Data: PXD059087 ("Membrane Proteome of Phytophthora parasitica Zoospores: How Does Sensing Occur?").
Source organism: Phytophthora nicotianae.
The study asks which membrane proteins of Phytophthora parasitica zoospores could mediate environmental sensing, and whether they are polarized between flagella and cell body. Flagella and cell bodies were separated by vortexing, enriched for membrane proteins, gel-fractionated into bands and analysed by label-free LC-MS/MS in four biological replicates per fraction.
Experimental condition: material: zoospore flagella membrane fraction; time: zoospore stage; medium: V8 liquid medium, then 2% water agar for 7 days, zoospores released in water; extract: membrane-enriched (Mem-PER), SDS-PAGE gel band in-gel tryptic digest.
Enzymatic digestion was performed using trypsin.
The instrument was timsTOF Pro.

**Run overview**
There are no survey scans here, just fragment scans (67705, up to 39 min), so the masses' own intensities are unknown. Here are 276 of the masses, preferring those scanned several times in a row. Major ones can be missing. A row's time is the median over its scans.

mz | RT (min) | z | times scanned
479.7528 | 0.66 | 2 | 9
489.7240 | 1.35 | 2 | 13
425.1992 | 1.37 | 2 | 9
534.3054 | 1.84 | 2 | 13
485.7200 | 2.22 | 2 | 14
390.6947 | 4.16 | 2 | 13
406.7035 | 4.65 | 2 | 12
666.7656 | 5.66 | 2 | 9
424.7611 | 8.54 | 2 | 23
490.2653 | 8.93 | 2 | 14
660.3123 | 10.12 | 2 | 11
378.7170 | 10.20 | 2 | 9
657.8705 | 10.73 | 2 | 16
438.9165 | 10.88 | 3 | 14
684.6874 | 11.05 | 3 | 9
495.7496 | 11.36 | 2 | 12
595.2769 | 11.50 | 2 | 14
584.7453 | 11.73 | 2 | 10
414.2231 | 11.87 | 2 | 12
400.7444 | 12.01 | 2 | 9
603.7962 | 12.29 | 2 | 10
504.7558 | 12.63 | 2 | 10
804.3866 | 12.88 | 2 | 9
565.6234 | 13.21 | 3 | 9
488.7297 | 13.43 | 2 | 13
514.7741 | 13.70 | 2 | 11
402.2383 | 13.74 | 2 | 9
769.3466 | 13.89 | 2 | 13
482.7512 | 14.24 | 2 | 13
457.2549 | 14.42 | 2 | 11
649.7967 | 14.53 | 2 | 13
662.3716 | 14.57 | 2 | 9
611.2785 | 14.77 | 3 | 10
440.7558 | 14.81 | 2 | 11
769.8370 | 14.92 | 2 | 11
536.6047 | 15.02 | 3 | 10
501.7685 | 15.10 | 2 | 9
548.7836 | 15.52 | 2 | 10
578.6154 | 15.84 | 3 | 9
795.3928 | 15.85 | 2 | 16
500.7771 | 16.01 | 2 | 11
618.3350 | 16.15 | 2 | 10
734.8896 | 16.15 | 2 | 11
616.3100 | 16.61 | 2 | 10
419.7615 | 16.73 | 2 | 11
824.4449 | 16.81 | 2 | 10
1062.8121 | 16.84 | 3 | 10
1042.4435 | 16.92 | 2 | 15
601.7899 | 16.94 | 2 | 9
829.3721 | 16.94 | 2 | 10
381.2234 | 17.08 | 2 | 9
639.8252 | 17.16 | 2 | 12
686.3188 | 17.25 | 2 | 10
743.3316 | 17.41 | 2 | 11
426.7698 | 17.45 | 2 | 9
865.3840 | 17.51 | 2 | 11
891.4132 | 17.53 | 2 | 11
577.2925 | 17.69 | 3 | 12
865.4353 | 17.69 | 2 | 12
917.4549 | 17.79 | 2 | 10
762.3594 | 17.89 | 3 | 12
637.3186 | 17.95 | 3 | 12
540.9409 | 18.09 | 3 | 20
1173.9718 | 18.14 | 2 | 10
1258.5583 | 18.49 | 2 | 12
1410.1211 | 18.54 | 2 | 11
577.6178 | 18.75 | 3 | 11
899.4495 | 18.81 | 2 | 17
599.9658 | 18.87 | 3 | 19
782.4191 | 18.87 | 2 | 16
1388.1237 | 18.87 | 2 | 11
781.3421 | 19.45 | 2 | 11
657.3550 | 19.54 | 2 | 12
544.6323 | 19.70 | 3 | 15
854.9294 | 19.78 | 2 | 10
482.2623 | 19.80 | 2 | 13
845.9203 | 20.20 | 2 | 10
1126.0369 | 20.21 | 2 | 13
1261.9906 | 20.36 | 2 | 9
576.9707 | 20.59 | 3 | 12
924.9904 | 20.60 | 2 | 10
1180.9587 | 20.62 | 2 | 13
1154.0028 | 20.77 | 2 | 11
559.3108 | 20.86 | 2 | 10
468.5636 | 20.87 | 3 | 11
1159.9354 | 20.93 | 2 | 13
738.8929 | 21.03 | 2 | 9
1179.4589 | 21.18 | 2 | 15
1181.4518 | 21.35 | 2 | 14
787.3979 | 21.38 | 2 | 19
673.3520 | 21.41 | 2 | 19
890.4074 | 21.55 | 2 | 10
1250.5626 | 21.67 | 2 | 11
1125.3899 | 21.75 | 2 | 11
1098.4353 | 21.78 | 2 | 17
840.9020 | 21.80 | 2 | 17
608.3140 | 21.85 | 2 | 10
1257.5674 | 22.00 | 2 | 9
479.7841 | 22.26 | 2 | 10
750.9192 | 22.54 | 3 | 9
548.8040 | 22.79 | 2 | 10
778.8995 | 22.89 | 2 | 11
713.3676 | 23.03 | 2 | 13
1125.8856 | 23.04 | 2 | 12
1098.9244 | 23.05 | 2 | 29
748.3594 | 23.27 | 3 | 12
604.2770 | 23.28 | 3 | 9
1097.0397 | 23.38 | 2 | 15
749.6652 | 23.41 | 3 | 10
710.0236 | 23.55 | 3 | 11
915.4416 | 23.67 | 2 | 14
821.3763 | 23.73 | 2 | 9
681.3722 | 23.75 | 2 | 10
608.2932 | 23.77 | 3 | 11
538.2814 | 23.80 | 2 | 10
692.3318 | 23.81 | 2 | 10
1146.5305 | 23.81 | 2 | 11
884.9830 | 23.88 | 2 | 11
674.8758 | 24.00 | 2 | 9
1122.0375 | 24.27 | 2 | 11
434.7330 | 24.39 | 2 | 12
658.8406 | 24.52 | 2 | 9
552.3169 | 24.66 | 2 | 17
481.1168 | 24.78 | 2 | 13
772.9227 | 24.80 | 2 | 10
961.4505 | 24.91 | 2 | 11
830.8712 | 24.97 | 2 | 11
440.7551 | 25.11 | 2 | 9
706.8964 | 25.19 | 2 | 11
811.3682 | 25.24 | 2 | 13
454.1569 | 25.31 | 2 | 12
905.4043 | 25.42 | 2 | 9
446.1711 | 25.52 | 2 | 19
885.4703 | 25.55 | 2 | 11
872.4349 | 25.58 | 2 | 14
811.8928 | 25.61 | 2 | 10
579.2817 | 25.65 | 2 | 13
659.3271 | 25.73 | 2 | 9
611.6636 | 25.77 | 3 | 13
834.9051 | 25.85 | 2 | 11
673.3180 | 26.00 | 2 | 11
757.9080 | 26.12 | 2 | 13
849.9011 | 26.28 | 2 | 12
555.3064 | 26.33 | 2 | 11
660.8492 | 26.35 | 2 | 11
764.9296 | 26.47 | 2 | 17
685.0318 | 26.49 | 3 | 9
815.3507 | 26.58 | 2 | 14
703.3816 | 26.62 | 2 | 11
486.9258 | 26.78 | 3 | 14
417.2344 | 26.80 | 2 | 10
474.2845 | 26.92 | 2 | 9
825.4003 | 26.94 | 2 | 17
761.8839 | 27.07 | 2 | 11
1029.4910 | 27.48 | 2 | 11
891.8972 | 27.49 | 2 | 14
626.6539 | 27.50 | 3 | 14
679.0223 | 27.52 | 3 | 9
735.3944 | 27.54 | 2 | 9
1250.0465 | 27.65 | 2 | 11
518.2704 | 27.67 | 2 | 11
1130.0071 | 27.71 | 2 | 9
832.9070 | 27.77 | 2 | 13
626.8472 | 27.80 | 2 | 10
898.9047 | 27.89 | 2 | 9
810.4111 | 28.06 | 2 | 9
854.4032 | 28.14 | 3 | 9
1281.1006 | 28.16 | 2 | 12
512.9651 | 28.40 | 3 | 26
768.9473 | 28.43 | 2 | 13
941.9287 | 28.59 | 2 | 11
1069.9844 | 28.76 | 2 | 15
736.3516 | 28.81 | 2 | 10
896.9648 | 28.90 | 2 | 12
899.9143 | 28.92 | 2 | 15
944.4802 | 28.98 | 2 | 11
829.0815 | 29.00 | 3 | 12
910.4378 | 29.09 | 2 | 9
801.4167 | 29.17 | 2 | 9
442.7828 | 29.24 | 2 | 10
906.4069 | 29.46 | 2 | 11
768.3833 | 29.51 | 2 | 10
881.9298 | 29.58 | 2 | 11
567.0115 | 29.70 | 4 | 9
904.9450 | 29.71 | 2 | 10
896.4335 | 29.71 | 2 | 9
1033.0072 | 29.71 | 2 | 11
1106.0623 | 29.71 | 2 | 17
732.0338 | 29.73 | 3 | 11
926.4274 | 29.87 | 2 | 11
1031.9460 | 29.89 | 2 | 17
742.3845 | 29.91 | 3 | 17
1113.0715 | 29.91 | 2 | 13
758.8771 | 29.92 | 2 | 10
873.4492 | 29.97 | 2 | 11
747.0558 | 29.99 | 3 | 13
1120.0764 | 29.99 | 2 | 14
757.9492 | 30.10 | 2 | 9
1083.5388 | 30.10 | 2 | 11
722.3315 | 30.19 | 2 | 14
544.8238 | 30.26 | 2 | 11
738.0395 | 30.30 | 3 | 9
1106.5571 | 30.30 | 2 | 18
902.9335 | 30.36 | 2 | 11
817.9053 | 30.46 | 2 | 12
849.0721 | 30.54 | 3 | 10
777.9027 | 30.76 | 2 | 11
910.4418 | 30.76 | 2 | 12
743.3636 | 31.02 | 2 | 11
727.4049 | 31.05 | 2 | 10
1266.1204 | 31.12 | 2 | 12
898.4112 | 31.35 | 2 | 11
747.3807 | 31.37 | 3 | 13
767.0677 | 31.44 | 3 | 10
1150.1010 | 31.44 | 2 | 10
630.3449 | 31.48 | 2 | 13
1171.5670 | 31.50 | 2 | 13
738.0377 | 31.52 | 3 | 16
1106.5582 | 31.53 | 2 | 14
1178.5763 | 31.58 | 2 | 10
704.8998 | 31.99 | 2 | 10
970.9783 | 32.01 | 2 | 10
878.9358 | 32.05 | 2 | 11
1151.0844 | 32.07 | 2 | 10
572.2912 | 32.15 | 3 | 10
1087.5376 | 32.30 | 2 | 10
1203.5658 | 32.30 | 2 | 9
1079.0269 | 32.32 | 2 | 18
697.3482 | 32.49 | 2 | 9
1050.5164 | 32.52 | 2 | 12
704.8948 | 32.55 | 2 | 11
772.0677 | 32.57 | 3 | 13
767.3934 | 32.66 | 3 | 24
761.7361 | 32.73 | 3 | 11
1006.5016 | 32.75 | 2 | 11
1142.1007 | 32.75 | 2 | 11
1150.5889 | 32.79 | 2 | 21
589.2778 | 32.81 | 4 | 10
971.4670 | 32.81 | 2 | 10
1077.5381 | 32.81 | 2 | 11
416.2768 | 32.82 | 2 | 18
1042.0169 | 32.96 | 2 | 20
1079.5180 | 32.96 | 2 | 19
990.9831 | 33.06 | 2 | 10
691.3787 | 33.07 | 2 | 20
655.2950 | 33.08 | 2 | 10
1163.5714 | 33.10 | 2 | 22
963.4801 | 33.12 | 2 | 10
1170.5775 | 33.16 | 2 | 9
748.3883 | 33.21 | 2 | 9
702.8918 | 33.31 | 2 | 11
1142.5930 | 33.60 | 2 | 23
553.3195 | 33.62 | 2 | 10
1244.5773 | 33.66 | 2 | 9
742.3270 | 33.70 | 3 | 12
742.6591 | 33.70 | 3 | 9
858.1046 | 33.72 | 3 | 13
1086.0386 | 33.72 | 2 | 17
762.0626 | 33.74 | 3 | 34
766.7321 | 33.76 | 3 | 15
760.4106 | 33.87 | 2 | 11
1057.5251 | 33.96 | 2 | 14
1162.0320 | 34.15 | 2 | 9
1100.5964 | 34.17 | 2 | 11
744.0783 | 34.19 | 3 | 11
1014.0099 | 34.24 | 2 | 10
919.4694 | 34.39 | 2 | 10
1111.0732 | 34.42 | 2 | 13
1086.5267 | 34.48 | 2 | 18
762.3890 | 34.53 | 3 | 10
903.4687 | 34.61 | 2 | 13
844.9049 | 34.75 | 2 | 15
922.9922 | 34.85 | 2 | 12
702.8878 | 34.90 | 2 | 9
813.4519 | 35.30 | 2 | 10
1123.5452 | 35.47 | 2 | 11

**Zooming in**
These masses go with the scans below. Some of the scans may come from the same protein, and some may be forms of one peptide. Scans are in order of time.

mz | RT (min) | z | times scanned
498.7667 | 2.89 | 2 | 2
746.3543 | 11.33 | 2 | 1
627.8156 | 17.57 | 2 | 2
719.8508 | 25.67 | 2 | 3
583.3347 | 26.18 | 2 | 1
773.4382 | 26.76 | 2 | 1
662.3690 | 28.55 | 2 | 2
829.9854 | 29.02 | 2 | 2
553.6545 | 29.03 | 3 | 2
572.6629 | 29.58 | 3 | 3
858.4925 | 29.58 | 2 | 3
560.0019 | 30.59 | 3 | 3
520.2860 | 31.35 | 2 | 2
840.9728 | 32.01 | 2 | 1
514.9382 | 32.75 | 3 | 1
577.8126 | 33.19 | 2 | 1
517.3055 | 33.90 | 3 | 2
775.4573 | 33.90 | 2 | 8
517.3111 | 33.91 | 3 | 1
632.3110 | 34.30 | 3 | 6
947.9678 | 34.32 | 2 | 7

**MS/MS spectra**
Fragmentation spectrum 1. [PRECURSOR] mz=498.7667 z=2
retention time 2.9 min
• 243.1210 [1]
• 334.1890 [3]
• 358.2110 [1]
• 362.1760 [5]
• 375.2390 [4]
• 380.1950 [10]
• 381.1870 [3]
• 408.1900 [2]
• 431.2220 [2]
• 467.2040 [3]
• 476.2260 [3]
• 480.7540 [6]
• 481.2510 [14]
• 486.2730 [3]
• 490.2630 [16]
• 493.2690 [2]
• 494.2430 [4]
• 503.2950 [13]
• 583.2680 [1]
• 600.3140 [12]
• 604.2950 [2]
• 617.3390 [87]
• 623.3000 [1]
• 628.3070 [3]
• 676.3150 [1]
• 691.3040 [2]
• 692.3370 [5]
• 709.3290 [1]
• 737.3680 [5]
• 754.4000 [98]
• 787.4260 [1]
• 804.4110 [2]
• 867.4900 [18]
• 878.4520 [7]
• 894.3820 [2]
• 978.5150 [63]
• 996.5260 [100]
Rank 1: ELHNQSLR (99%)
Explained peaks: 358.21 -> y3-17; 375.24 -> y3; 380.20 -> b3; 467.20 -> internal HNQS; 476.23 -> b4-18; 486.27 -> y4-17; 490.26 -> precursor-17^2; 494.24 -> b4; 503.30 -> y4; 600.31 -> y5-17; 604.30 -> b5-18; 617.34 -> y5; 709.33 -> b6; 737.37 -> y6-17; 754.40 -> y6; 804.41 -> b7-18; 867.49 -> y7; 996.53 -> precursor

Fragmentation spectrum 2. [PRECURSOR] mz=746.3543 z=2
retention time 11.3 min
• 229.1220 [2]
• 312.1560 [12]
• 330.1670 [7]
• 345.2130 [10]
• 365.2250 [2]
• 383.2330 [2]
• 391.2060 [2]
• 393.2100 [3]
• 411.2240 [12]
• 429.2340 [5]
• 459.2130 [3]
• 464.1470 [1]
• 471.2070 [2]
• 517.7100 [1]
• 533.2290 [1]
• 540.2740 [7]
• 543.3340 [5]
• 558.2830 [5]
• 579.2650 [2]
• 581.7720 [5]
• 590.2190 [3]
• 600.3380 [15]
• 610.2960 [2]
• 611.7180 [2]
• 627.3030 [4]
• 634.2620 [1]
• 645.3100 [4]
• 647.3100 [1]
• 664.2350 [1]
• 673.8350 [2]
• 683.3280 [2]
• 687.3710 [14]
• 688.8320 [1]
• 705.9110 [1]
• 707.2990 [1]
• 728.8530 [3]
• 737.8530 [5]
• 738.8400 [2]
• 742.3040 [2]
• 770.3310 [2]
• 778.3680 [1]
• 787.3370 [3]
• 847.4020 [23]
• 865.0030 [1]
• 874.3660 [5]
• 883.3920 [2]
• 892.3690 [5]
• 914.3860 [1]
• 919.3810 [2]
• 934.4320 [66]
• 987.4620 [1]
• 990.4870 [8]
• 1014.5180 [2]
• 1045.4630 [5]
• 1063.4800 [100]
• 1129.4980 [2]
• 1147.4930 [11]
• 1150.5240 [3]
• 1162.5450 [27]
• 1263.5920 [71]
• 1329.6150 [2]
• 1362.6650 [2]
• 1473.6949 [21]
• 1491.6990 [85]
Rank 1: EVTVESC(+57.02)SGPTPTK (99%)
Explained peaks: 229.12 -> b2; 312.16 -> b3-18; 330.17 -> b3; 345.21 -> y3; 411.22 -> b4-18; 429.23 -> b4; 459.21 -> y9-17^2; 464.15 -> internal ESC(+57.02)S; 540.27 -> b5-18; 558.28 -> b5; 581.77 -> y11^2; 600.34 -> y6; 627.30 -> b6-18; 645.31 -> b6; 687.37 -> y7; 737.85 -> precursor-17^2; 787.34 -> b7-18; 847.40 -> y8; 874.37 -> b8-18; 892.37 -> b8; 934.43 -> y9; 1045.46 -> y10-18; 1063.48 -> y10; 1129.50 -> b11-18; 1147.49 -> b11; 1162.55 -> y11; 1263.59 -> y12; 1362.67 -> y13; 1491.70 -> precursor

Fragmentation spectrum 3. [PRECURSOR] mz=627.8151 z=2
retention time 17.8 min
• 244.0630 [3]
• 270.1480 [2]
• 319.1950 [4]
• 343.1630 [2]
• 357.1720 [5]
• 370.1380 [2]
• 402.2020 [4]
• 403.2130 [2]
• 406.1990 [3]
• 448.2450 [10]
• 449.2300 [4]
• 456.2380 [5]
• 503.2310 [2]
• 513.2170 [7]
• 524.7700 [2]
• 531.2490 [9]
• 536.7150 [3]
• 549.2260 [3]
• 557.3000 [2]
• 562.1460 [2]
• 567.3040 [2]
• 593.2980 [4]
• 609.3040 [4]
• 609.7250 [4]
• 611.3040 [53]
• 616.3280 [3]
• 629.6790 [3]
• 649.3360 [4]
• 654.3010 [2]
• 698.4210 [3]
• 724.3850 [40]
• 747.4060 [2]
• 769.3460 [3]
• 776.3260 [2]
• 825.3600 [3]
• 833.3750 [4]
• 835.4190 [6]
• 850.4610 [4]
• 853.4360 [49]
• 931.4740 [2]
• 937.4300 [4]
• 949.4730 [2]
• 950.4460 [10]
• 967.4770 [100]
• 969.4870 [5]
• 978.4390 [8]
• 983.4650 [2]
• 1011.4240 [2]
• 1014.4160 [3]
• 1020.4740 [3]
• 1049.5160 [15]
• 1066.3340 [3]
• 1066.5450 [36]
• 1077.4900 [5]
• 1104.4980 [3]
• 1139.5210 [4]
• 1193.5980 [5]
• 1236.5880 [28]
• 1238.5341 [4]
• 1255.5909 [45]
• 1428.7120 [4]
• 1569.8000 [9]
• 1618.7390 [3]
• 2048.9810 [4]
Rank 1: STVNEIYEATK (99%)
Explained peaks: 270.15 -> b3-18; 319.20 -> y3; 343.16 -> internal VNE; 402.20 -> b4; 406.20 -> internal EIY; 448.25 -> y4; 524.77 -> y9-18^2; 531.25 -> b5; 593.30 -> y5-18; 611.30 -> y5; 724.39 -> y6; 835.42 -> y7-18; 853.44 -> y7; 949.47 -> y8-18; 950.45 -> y8-17; 967.48 -> y8; 1049.52 -> y9-17; 1066.55 -> y9

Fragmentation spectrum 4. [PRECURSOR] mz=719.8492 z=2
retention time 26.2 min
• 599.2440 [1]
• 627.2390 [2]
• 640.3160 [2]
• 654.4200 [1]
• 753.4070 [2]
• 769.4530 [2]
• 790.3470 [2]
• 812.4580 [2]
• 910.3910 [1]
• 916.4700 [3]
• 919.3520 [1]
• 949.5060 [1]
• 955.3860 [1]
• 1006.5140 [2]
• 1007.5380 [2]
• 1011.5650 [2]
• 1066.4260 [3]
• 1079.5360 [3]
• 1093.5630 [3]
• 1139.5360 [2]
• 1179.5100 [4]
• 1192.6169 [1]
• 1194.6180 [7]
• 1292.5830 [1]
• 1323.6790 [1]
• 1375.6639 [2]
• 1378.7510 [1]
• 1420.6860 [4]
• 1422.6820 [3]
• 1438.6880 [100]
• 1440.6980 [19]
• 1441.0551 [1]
Rank 1: DETSGHYEFLLK (90%)
Explained peaks: 599.24 -> a6; 627.24 -> b6; 812.46 -> y6; 919.35 -> b8; 949.51 -> y7; 1066.43 -> b9; 1093.56 -> y9; 1179.51 -> b10; 1194.62 -> y10; 1292.58 -> b11; 1323.68 -> y11; 1438.69 -> precursor

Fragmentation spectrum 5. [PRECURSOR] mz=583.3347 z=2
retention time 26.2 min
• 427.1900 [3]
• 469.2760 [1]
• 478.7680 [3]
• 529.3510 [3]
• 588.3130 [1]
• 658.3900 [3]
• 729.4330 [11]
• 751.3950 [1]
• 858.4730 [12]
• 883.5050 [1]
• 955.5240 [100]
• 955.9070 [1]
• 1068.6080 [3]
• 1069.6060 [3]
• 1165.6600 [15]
Rank 1: PLPEAEAGILR (99%)
Explained peaks: 529.35 -> y5; 658.39 -> y6; 729.43 -> y7; 858.47 -> y8; 955.52 -> y9; 1068.61 -> y10; 1069.61 -> y10+i; 1165.66 -> precursor

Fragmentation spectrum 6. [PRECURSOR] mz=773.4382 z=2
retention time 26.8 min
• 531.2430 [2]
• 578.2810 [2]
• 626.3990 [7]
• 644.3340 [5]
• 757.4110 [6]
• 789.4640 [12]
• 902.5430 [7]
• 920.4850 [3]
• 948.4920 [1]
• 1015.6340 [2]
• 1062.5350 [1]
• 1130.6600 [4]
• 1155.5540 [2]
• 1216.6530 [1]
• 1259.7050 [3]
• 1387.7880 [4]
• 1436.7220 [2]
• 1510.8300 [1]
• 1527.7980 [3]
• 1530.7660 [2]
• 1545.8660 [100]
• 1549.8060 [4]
Rank 1: GTKEDLIYPVVVGR (99%)
Explained peaks: 531.24 -> b5; 626.40 -> y6; 644.33 -> b6; 757.41 -> b7; 789.46 -> y7; 902.54 -> y8; 920.49 -> b8; 1015.63 -> y9; 1130.66 -> y10; 1259.71 -> y11; 1387.79 -> y12; 1545.87 -> precursor

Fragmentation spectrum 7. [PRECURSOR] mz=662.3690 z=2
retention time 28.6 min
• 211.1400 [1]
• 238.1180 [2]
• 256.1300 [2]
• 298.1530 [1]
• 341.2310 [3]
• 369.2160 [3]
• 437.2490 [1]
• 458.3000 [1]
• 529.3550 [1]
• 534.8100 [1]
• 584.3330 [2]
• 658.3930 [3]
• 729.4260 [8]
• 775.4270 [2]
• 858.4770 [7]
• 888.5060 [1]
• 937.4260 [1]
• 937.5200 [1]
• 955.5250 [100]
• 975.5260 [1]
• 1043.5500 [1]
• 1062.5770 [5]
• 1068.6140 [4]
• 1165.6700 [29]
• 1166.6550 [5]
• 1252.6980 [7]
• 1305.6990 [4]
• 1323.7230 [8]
Against scan 5, the neutral mass is about 158.07 Da heavier. The peaks in common include that scan's y5, y6, y7, y8, y9 and y10.
Rank 1: ASPLPEAEAGILR (99%)
Explained peaks: 238.12 -> b3-18; 256.13 -> b3; 369.22 -> b4; 529.36 -> y5; 534.81 -> y10^2; 658.39 -> y6; 729.43 -> y7; 858.48 -> y8; 937.52 -> y9-18; 955.53 -> y9; 1068.61 -> y10; 1165.67 -> y11; 1252.70 -> y12

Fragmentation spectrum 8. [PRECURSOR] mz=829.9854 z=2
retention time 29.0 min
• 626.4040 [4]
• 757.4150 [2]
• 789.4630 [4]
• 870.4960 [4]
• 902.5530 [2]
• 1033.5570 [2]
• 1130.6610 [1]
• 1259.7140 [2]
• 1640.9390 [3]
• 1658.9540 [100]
Relative to scan 6, the neutral mass is about 113.09 Da heavier. Recurring here: scan 6's y6, y7, y8, y10 and y11. Moved by the same mass: that scan's b6 to 757.42 (b7 here), b7 to 870.50 (b8 here), b8 to 1033.56 (b9 here).
Rank 1: LGTKEDLIYPVVVGR (90%)
Explained peaks: 626.40 -> y6; 757.42 -> b7; 789.46 -> y7; 870.50 -> b8; 902.55 -> y8; 1033.56 -> b9; 1130.66 -> y10; 1259.71 -> y11; 1658.95 -> precursor

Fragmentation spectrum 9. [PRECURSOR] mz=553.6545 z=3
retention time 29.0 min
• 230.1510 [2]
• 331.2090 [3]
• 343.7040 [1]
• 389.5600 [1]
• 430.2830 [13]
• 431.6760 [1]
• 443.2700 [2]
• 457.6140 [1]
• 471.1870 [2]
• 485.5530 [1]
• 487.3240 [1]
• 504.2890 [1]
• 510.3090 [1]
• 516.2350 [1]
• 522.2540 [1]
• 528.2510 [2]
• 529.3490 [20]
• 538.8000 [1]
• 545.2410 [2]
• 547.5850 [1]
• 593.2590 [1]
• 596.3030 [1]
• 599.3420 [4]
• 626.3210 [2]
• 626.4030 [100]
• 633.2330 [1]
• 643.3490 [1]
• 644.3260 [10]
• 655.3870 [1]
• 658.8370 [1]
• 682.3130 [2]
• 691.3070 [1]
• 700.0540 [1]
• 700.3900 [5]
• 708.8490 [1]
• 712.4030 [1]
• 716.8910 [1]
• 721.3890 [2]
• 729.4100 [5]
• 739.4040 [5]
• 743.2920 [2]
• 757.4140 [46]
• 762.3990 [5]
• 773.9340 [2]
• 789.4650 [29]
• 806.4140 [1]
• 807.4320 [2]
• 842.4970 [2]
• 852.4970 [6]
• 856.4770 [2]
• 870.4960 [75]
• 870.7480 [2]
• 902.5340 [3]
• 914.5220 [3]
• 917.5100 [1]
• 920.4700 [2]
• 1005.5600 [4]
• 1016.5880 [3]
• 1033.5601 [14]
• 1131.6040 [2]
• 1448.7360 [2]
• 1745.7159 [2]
The same neutral mass as scan 8, in a different charge state and at about the same time. The peaks in common include scan 8's b7, b8, b9, y6, y7 and y8.
Rank 1: LGTKEDLIYPVVVGR (99%)
Explained peaks: 230.15 -> internal TK; 331.21 -> y3; 430.28 -> y4; 443.27 -> y8-17^2; 529.35 -> y5; 626.32 -> b6-18; 626.40 -> y6; 644.33 -> b6; 739.40 -> b7-18; 757.41 -> b7; 789.47 -> y7; 842.50 -> a8; 852.50 -> b8-18; 870.50 -> b8; 902.53 -> y8; 1005.56 -> a9; 1033.56 -> b9

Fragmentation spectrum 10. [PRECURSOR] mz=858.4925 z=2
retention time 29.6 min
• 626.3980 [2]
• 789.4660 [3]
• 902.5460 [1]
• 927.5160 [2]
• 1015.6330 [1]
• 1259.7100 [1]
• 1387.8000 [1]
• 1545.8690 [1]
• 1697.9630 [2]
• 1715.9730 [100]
Compared with scan 8, the neutral mass is about 57.01 Da heavier. The peaks in common include scan 8's y6, y7, y8 and y11. Moved by the same mass: scan 8's b8 to 927.52 (b9 here).
Rank 1: GLGTKEDLIYPVVVGR (90%)
Explained peaks: 626.40 -> y6; 789.47 -> y7; 902.55 -> y8; 927.52 -> b9; 1015.63 -> y9; 1259.71 -> y11; 1387.80 -> y12; 1545.87 -> y14; 1715.97 -> precursor

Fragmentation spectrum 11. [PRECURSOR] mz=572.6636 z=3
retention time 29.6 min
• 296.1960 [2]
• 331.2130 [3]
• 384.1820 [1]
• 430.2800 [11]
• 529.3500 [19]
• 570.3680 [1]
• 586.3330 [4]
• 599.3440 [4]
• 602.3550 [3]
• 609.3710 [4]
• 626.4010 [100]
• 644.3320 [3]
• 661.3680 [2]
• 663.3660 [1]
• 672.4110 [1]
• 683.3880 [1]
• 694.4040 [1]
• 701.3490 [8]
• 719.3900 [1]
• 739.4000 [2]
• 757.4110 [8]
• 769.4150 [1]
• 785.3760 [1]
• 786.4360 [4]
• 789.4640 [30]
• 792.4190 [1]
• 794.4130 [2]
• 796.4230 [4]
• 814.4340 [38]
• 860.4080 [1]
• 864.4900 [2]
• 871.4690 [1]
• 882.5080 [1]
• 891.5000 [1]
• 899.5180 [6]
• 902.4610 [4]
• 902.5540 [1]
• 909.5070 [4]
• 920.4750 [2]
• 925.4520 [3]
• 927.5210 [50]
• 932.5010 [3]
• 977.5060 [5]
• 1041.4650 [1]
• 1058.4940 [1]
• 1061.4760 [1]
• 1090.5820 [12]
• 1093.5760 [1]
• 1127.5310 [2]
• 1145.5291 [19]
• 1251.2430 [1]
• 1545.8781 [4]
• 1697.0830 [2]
Same neutral mass as scan 10, in a different charge state and at about the same time. Shared peaks include scan 10's b9, y6, y7, y8 and y14.
Rank 1: GLGTKEDLIYPVVVGR (99%)
Explained peaks: 296.20 -> internal PVV; 331.21 -> y3; 430.28 -> y4; 529.35 -> y5; 609.37 -> y6-17; 626.40 -> y6; 694.40 -> y12^2; 701.35 -> b7; 786.44 -> a8; 789.46 -> y7; 796.42 -> b8-18; 814.43 -> b8; 902.55 -> y8; 909.51 -> b9-18; 927.52 -> b9; 1090.58 -> b10; 1545.88 -> y14

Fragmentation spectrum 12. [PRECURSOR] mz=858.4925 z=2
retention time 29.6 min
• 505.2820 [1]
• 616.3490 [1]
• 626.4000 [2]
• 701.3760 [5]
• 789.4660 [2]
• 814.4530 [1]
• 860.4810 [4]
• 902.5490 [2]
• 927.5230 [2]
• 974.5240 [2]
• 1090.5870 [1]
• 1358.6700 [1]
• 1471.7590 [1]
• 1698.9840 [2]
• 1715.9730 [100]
The same precursor as scan 10 and at about the same time. The peaks in common include that scan's b9, y6, y7 and y8.
Rank 1: GLGTKEDLIYPVVVGR (60%)
Explained peaks: 626.40 -> y6; 789.47 -> y7; 902.55 -> y8; 927.52 -> b9; 1090.59 -> b10; 1715.97 -> precursor

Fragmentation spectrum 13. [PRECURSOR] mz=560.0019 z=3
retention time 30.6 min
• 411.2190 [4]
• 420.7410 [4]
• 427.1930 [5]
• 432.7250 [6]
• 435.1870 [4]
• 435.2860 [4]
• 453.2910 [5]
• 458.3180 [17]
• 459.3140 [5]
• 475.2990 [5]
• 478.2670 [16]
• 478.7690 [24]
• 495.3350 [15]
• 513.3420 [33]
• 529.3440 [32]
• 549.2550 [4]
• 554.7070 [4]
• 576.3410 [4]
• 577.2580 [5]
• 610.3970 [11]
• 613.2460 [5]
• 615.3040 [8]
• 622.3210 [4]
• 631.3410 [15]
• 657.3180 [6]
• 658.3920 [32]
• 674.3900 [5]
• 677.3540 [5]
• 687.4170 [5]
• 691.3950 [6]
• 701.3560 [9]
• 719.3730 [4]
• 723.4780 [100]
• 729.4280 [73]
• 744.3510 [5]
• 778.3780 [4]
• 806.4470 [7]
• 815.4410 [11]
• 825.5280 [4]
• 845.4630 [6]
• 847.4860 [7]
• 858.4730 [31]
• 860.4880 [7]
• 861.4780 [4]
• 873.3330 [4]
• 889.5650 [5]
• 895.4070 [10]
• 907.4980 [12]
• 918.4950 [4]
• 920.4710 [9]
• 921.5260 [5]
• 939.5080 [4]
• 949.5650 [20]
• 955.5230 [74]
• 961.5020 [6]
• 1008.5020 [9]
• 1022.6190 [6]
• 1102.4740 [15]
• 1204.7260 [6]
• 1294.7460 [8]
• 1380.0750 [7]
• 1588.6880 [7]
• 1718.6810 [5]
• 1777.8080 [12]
Compared with scan 7, the neutral mass is about 354.26 Da heavier. Recurring here: that scan's y5, y6, y7, y8 and y9. Moved by the same mass: scan 7's b3 to 610.40 (b6 here), b4 to 723.48 (b7 here).
Rank 1: KLLASPLPEAEAGILR (90%)
Explained peaks: 478.27 -> y9^2; 495.34 -> b5-18; 513.34 -> b5; 529.34 -> y5; 610.40 -> b6; 658.39 -> y6; 723.48 -> b7; 729.43 -> y7; 858.47 -> y8; 949.57 -> b9; 955.52 -> y9

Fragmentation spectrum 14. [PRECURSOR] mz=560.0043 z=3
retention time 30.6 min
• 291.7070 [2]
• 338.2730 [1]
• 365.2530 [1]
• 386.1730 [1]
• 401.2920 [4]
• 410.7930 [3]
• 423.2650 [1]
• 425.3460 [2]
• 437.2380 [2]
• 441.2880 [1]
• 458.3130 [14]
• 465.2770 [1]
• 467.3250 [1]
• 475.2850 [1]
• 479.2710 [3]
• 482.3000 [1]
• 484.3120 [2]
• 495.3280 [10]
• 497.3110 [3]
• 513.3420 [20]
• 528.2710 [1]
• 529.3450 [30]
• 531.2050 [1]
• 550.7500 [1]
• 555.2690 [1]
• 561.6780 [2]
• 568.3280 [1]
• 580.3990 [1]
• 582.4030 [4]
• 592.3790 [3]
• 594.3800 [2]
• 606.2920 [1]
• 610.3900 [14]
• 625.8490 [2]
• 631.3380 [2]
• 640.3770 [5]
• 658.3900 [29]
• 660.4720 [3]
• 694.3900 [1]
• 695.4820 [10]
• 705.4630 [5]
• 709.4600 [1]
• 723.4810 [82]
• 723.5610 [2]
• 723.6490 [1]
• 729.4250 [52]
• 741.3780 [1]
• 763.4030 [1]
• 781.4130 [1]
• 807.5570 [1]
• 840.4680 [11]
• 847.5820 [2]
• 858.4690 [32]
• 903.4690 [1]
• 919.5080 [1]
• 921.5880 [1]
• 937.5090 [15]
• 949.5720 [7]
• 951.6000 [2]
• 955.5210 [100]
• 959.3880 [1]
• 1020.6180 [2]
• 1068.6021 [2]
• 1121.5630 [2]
Same precursor as scan 13 and at about the same time. The peaks in common include scan 13's b6, b7, b9, y5, y6, y7, y8 and y9.
Rank 1: KLLASPLPEAEAGILR (99%)
Explained peaks: 401.29 -> y3; 437.24 -> internal PLPE; 441.29 -> y4-17; 458.31 -> y4; 475.29 -> b9^2; 495.33 -> b5-18; 513.34 -> b5; 529.35 -> y5; 592.38 -> b6-18; 610.39 -> b6; 640.38 -> y6-18; 658.39 -> y6; 695.48 -> a7; 705.46 -> b7-18; 723.48 -> b7; 729.43 -> y7; 840.47 -> y8-18; 858.47 -> y8; 937.51 -> y9-18; 949.57 -> b9; 955.52 -> y9; 1020.62 -> b10; 1068.60 -> y10

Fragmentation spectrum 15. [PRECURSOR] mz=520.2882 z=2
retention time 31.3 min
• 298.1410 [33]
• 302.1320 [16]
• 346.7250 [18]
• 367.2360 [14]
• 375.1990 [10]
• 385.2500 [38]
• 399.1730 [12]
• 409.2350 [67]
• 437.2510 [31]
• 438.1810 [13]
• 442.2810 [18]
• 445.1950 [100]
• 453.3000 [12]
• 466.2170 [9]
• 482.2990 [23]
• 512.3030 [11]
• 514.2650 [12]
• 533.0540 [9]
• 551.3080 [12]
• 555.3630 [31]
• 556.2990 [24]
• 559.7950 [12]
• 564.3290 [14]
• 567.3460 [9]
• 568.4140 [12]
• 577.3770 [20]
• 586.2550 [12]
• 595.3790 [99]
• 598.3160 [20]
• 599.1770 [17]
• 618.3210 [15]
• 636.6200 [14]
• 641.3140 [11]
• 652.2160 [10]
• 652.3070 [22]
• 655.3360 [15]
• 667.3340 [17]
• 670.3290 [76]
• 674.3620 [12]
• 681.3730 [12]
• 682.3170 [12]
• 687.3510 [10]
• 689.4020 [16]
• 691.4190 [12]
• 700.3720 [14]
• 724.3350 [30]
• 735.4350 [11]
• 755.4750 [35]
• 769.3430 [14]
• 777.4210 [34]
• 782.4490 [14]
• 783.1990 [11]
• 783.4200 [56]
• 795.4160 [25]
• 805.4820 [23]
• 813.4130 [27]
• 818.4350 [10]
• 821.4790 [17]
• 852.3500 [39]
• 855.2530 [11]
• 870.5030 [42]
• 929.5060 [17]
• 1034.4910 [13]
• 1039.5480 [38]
Rank 1: LLASPLPEAE (95%)
Explained peaks: 298.14 -> internal PEA; 367.24 -> b4-18; 385.25 -> b4; 445.20 -> y4; 482.30 -> b5; 577.38 -> b6-18; 595.38 -> b6; 655.34 -> y6; 813.41 -> y8; 821.48 -> b8

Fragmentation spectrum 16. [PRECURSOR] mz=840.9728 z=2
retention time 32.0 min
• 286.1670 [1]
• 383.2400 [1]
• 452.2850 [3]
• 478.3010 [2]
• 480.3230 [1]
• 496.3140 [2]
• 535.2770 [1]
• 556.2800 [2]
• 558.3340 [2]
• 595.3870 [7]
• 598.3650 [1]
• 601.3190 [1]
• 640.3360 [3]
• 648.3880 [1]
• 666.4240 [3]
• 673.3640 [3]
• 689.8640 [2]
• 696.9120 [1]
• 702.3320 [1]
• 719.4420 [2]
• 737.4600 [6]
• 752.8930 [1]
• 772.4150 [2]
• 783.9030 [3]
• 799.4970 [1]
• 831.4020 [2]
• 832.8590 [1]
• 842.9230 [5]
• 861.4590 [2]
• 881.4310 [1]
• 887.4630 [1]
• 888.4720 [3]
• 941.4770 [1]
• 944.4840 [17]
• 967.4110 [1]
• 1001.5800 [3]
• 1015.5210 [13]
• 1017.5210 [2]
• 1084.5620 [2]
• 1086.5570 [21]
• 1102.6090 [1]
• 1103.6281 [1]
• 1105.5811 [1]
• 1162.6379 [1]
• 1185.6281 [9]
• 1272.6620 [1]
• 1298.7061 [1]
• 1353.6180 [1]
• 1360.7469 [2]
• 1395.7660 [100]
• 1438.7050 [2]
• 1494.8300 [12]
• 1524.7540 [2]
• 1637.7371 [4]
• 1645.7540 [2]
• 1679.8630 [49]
Rank 1: SVVPLVAAGDVDGVVQR (99%)
Explained peaks: 478.30 -> b5-18; 496.31 -> b5; 535.28 -> y11-17^2; 558.33 -> y5; 595.39 -> b6; 666.42 -> b7; 673.36 -> y6; 689.86 -> y14-17^2; 719.44 -> b8-18; 737.46 -> b8; 887.46 -> y8; 944.48 -> y9; 1015.52 -> y10; 1086.56 -> y11; 1105.58 -> b12-18; 1185.63 -> y12; 1298.71 -> y13; 1360.75 -> b15-18; 1395.77 -> y14; 1494.83 -> y15

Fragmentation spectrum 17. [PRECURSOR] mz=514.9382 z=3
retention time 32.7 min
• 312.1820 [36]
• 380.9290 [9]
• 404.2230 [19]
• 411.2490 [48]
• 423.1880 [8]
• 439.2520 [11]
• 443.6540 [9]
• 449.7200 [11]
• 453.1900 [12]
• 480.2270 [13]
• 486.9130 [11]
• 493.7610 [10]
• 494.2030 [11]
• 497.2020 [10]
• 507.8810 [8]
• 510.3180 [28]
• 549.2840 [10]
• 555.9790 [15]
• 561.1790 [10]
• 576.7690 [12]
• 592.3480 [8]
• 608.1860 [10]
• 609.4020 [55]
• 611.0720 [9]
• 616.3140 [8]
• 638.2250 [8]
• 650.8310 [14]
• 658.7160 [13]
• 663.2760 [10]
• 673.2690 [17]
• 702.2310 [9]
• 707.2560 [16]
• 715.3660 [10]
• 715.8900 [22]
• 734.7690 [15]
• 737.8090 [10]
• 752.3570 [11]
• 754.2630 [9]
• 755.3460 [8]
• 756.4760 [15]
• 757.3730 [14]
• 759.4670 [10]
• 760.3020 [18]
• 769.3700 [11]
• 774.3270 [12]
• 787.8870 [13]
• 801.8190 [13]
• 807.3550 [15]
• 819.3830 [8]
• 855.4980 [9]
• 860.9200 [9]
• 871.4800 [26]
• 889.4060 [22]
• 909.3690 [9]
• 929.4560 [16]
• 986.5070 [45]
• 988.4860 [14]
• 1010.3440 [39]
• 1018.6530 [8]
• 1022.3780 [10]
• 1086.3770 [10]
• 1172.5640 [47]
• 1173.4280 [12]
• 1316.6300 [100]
Rank 1: ILSGWDDFVVVHR (99%)
Explained peaks: 312.18 -> y2; 411.25 -> y3; 493.76 -> y8^2; 510.32 -> y4; 592.35 -> y5-17; 715.37 -> y12^2; 871.48 -> y7; 986.51 -> y8; 1172.56 -> y9; 1316.63 -> y11

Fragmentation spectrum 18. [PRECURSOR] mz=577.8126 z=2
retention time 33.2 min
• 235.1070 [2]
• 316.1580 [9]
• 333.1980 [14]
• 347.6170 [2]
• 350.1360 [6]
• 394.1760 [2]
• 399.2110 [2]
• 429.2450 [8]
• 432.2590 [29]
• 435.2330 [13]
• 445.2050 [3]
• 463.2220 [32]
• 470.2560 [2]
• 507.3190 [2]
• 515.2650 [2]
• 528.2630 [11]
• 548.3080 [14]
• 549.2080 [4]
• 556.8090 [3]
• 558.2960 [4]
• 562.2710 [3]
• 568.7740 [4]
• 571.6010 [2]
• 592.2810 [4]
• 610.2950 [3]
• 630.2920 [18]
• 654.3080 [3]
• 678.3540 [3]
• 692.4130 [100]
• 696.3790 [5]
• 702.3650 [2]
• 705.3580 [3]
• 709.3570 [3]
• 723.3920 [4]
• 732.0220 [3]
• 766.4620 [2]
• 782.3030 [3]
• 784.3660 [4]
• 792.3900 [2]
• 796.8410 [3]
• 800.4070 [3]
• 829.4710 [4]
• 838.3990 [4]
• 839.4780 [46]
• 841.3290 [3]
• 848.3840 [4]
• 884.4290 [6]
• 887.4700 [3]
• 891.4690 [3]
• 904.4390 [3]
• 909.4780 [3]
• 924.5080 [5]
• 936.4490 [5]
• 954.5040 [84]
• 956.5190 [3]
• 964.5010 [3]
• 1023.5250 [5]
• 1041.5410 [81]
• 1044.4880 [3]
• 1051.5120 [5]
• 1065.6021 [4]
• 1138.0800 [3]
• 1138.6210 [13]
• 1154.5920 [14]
Rank 1: LSDFLFVSAR (99%)
Explained peaks: 350.14 -> internal SDF; 432.26 -> y4; 463.22 -> b4; 558.30 -> b5-18; 692.41 -> y6; 705.36 -> b6-18; 839.48 -> y7; 891.47 -> b8-18; 909.48 -> b8; 954.50 -> y8; 1023.53 -> y9-18; 1041.54 -> y9

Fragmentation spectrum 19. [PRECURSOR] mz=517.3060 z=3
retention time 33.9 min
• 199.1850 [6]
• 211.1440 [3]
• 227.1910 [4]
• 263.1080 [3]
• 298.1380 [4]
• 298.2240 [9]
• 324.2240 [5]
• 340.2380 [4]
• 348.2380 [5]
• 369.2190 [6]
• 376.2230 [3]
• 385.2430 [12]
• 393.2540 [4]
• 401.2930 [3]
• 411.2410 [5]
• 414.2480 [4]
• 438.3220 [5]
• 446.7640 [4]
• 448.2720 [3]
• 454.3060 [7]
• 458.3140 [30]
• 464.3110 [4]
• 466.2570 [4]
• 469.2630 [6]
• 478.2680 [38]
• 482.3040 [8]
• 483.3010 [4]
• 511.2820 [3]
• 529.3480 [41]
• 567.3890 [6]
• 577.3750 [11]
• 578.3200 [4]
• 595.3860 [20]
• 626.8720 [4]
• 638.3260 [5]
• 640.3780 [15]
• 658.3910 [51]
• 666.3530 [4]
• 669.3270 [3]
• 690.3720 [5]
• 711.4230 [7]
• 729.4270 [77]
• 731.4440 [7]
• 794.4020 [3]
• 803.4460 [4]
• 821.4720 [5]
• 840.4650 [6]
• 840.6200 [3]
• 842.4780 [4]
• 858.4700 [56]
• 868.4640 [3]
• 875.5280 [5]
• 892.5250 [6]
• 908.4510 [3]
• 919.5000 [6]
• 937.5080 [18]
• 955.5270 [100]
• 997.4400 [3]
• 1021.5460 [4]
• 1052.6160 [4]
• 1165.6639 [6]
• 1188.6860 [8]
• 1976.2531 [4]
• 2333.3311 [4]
Compared with scan 13, this peptide measures about 128.09 Da lighter. Shared peaks include scan 13's y5, y6, y7, y8, y9 and y9^2. Moved by the same mass: scan 13's b6 to 482.30 (b5 here), b7 to 595.39 (b6 here), b9 to 821.47 (b8 here).
Rank 1: LLASPLPEAEAGILR (99%)
Explained peaks: 199.19 -> a2; 211.14 -> internal PL; 385.24 -> b4; 401.29 -> y3; 454.31 -> a5; 458.31 -> y4; 469.26 -> y9-18^2; 478.27 -> y9^2; 482.30 -> b5; 529.35 -> y5; 567.39 -> a6; 577.38 -> b6-18; 595.39 -> b6; 640.38 -> y6-18; 658.39 -> y6; 711.42 -> y7-18; 729.43 -> y7; 821.47 -> b8; 840.47 -> y8-18; 858.47 -> y8; 892.53 -> b9; 937.51 -> y9-18; 955.53 -> y9; 1021.55 -> b10; 1165.66 -> y11

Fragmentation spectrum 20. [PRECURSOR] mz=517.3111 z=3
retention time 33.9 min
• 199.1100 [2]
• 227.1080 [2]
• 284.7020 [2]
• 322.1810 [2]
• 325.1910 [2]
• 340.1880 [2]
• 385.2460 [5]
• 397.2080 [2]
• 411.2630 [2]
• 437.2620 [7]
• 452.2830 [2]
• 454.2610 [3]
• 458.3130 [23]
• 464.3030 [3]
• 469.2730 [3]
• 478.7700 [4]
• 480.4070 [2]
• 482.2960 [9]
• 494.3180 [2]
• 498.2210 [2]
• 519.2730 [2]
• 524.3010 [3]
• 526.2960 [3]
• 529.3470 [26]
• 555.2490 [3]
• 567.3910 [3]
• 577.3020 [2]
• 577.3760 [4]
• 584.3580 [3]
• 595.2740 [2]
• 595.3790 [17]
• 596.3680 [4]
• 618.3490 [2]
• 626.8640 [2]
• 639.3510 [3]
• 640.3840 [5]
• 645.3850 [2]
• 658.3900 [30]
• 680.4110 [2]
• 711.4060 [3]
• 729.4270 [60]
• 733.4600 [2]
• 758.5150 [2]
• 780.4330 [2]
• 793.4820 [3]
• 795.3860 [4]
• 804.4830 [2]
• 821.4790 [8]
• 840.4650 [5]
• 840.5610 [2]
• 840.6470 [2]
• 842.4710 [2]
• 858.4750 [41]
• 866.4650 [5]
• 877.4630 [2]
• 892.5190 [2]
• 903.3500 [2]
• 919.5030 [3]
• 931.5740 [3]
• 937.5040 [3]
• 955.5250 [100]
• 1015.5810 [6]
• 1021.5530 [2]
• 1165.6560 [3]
Same precursor as scan 19 and at about the same time. Shared peaks include scan 19's b10, y4, y5, y6, y7, y8, y9 and y11.
Rank 1: LLASPLPEAEAGILR (90%)
Explained peaks: 340.19 -> internal LPE; 385.25 -> b4; 458.31 -> y4; 482.30 -> b5; 498.22 -> internal PEAEA; 526.30 -> y10-17^2; 529.35 -> y5; 567.39 -> a6; 577.38 -> b6-18; 595.38 -> b6; 640.38 -> y6-18; 658.39 -> y6; 711.41 -> y7-18; 729.43 -> y7; 793.48 -> a8; 821.48 -> b8; 840.47 -> y8-18; 858.48 -> y8; 892.52 -> b9; 937.50 -> y9-18; 955.53 -> y9; 1021.55 -> b10; 1165.66 -> y11

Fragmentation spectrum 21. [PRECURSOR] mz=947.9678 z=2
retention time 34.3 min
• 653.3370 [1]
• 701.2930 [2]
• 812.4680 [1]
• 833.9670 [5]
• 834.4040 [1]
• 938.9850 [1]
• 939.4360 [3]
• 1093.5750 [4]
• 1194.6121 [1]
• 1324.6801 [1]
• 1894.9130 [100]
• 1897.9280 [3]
Relative to scan 4, the neutral mass is about 456.24 Da heavier. Shared peaks include scan 4's y6, y9 and y10.
Rank 1: DLLDDETSGHYEFLLK (60%)
Explained peaks: 653.34 -> y11-18^2; 701.29 -> b6; 812.47 -> y6; 939.44 -> precursor-17^2; 1093.58 -> y9; 1194.61 -> y10; 1894.91 -> precursor

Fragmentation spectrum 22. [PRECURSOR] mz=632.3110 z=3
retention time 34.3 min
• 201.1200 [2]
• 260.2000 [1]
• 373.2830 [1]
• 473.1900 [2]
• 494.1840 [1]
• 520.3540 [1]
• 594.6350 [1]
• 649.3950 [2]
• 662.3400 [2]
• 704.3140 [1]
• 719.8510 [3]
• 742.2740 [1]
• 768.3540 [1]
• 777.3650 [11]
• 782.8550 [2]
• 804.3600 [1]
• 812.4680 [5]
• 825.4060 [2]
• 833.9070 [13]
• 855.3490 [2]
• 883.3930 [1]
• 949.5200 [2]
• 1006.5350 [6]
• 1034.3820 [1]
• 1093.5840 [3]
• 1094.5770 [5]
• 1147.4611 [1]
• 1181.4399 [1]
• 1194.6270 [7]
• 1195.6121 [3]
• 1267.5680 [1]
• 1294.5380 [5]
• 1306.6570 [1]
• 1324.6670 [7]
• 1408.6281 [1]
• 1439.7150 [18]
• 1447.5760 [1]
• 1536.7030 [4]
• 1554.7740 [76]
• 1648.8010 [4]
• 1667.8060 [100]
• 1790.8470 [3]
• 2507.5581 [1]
Against scan 4, the neutral mass is about 456.23 Da heavier. Shared peaks include that scan's y6, y7, y9 and y10.
Rank 1: DLLDDETSGHYEFLLK (99%)
Explained peaks: 260.20 -> y2; 373.28 -> y3; 473.19 -> internal LDDE; 520.35 -> y4; 649.40 -> y5; 662.34 -> y11^2; 719.85 -> y12^2; 768.35 -> y13-18^2; 777.37 -> y13^2; 812.47 -> y6; 825.41 -> y14-17^2; 833.91 -> y14^2; 949.52 -> y7; 1006.54 -> y8; 1093.58 -> y9; 1194.63 -> y10; 1306.66 -> y11-17; 1536.70 -> y13-17; 1648.80 -> y14-18

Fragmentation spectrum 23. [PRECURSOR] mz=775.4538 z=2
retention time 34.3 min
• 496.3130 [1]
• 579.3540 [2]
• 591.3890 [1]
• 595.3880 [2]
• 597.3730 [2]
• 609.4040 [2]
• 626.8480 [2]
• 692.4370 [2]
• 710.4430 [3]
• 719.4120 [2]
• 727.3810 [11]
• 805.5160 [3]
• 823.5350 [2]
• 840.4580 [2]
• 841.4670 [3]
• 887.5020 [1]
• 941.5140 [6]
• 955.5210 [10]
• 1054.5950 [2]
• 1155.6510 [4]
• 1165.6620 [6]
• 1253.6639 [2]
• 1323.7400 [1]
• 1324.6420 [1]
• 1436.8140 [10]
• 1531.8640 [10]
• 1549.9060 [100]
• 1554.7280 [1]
Same neutral mass as scan 19, in a different charge state and at about the same time. The peaks in common include that scan's b6, y9 and y11.
Rank 1: LLASPLPEAEAGILR (90%)
Explained peaks: 595.39 -> b6; 626.85 -> y12^2; 692.44 -> b7; 840.46 -> y8-18; 955.52 -> y9; 1165.66 -> y11; 1323.74 -> y13; 1436.81 -> y14; 1549.91 -> precursor

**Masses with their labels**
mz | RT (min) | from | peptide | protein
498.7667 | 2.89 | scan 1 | ELHNQSLR | Annexin (Annexin) Family (A0A0W8DM90)
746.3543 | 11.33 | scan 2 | EVTVESC(+57.02)SGPTPTK | F5/8 type C domain-containing protein (W2KK49)
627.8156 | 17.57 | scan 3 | STVNEIYEATK | Annexin (Annexin) Family (A0A0W8DM90)
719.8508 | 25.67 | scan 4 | DETSGHYEFLLK | Annexin (Annexin) Family (A0A0W8DM90)
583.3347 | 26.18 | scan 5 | PLPEAEAGILR | Annexin (Annexin) Family (A0A0W8DM90)
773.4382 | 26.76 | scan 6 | GTKEDLIYPVVVGR | Annexin (Annexin) Family (A0A0W8DM90)
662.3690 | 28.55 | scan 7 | ASPLPEAEAGILR | Annexin (Annexin) Family (A0A0W8DM90)
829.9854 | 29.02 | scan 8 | LGTKEDLIYPVVVGR | Annexin (Annexin) Family (A0A0W8DM90)
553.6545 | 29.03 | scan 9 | LGTKEDLIYPVVVGR | Annexin (Annexin) Family (A0A0W8DM90)
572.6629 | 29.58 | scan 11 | GLGTKEDLIYPVVVGR | Annexin (Annexin) Family (A0A0W8DM90)
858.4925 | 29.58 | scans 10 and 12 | GLGTKEDLIYPVVVGR | Annexin (Annexin) Family (A0A0W8DM90)
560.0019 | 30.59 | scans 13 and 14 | KLLASPLPEAEAGILR | Annexin (Annexin) Family (A0A0W8DM90)
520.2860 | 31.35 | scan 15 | LLASPLPEAE | Annexin (Annexin) Family (A0A0W8DM90)
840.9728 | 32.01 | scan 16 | SVVPLVAAGDVDGVVQR | Corrinoid adenosyltransferase MMAB (W2P231)
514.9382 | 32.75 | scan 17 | ILSGWDDFVVVHR | F5/8 type C domain-containing protein (W2KK49)
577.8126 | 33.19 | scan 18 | LSDFLFVSAR | Corrinoid adenosyltransferase MMAB (W2P231)
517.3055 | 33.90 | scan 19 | LLASPLPEAEAGILR | Annexin (Annexin) Family (A0A0W8DM90)
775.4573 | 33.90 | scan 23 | LLASPLPEAEAGILR | Annexin (Annexin) Family (A0A0W8DM90)
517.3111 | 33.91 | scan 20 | LLASPLPEAEAGILR | Annexin (Annexin) Family (A0A0W8DM90)
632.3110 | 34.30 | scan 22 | DLLDDETSGHYEFLLK | Annexin (Annexin) Family (A0A0W8DM90)
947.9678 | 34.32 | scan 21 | DLLDDETSGHYEFLLK (uncertain) | Annexin (Annexin) Family (A0A0W8DM90), if the peptide is right

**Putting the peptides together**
- Scans 1, 3, 4, 5, 6, 7, 8, 9, 10, 11, 13, 14, 15, 19, 20, 22 and 23: 12 peptides of Annexin (Annexin) Family (AM587_10006581, A0A0W8DM90). These scans cover residues 26-36, 66-104 and 109-124 of its 328 residues. Scans 12 and 21 may belong here too.
- Scans 2 and 17: 2 peptides of F5/8 type C domain-containing protein (L917_15010, W2KK49). These scans cover residues 68-81 and 116-128 of its 138 residues.
- Scans 16 and 18: 2 peptides of Corrinoid adenosyltransferase MMAB (AM587_10012320, W2P231). These scans cover residues 167-183 and 188-197 of its 224 residues.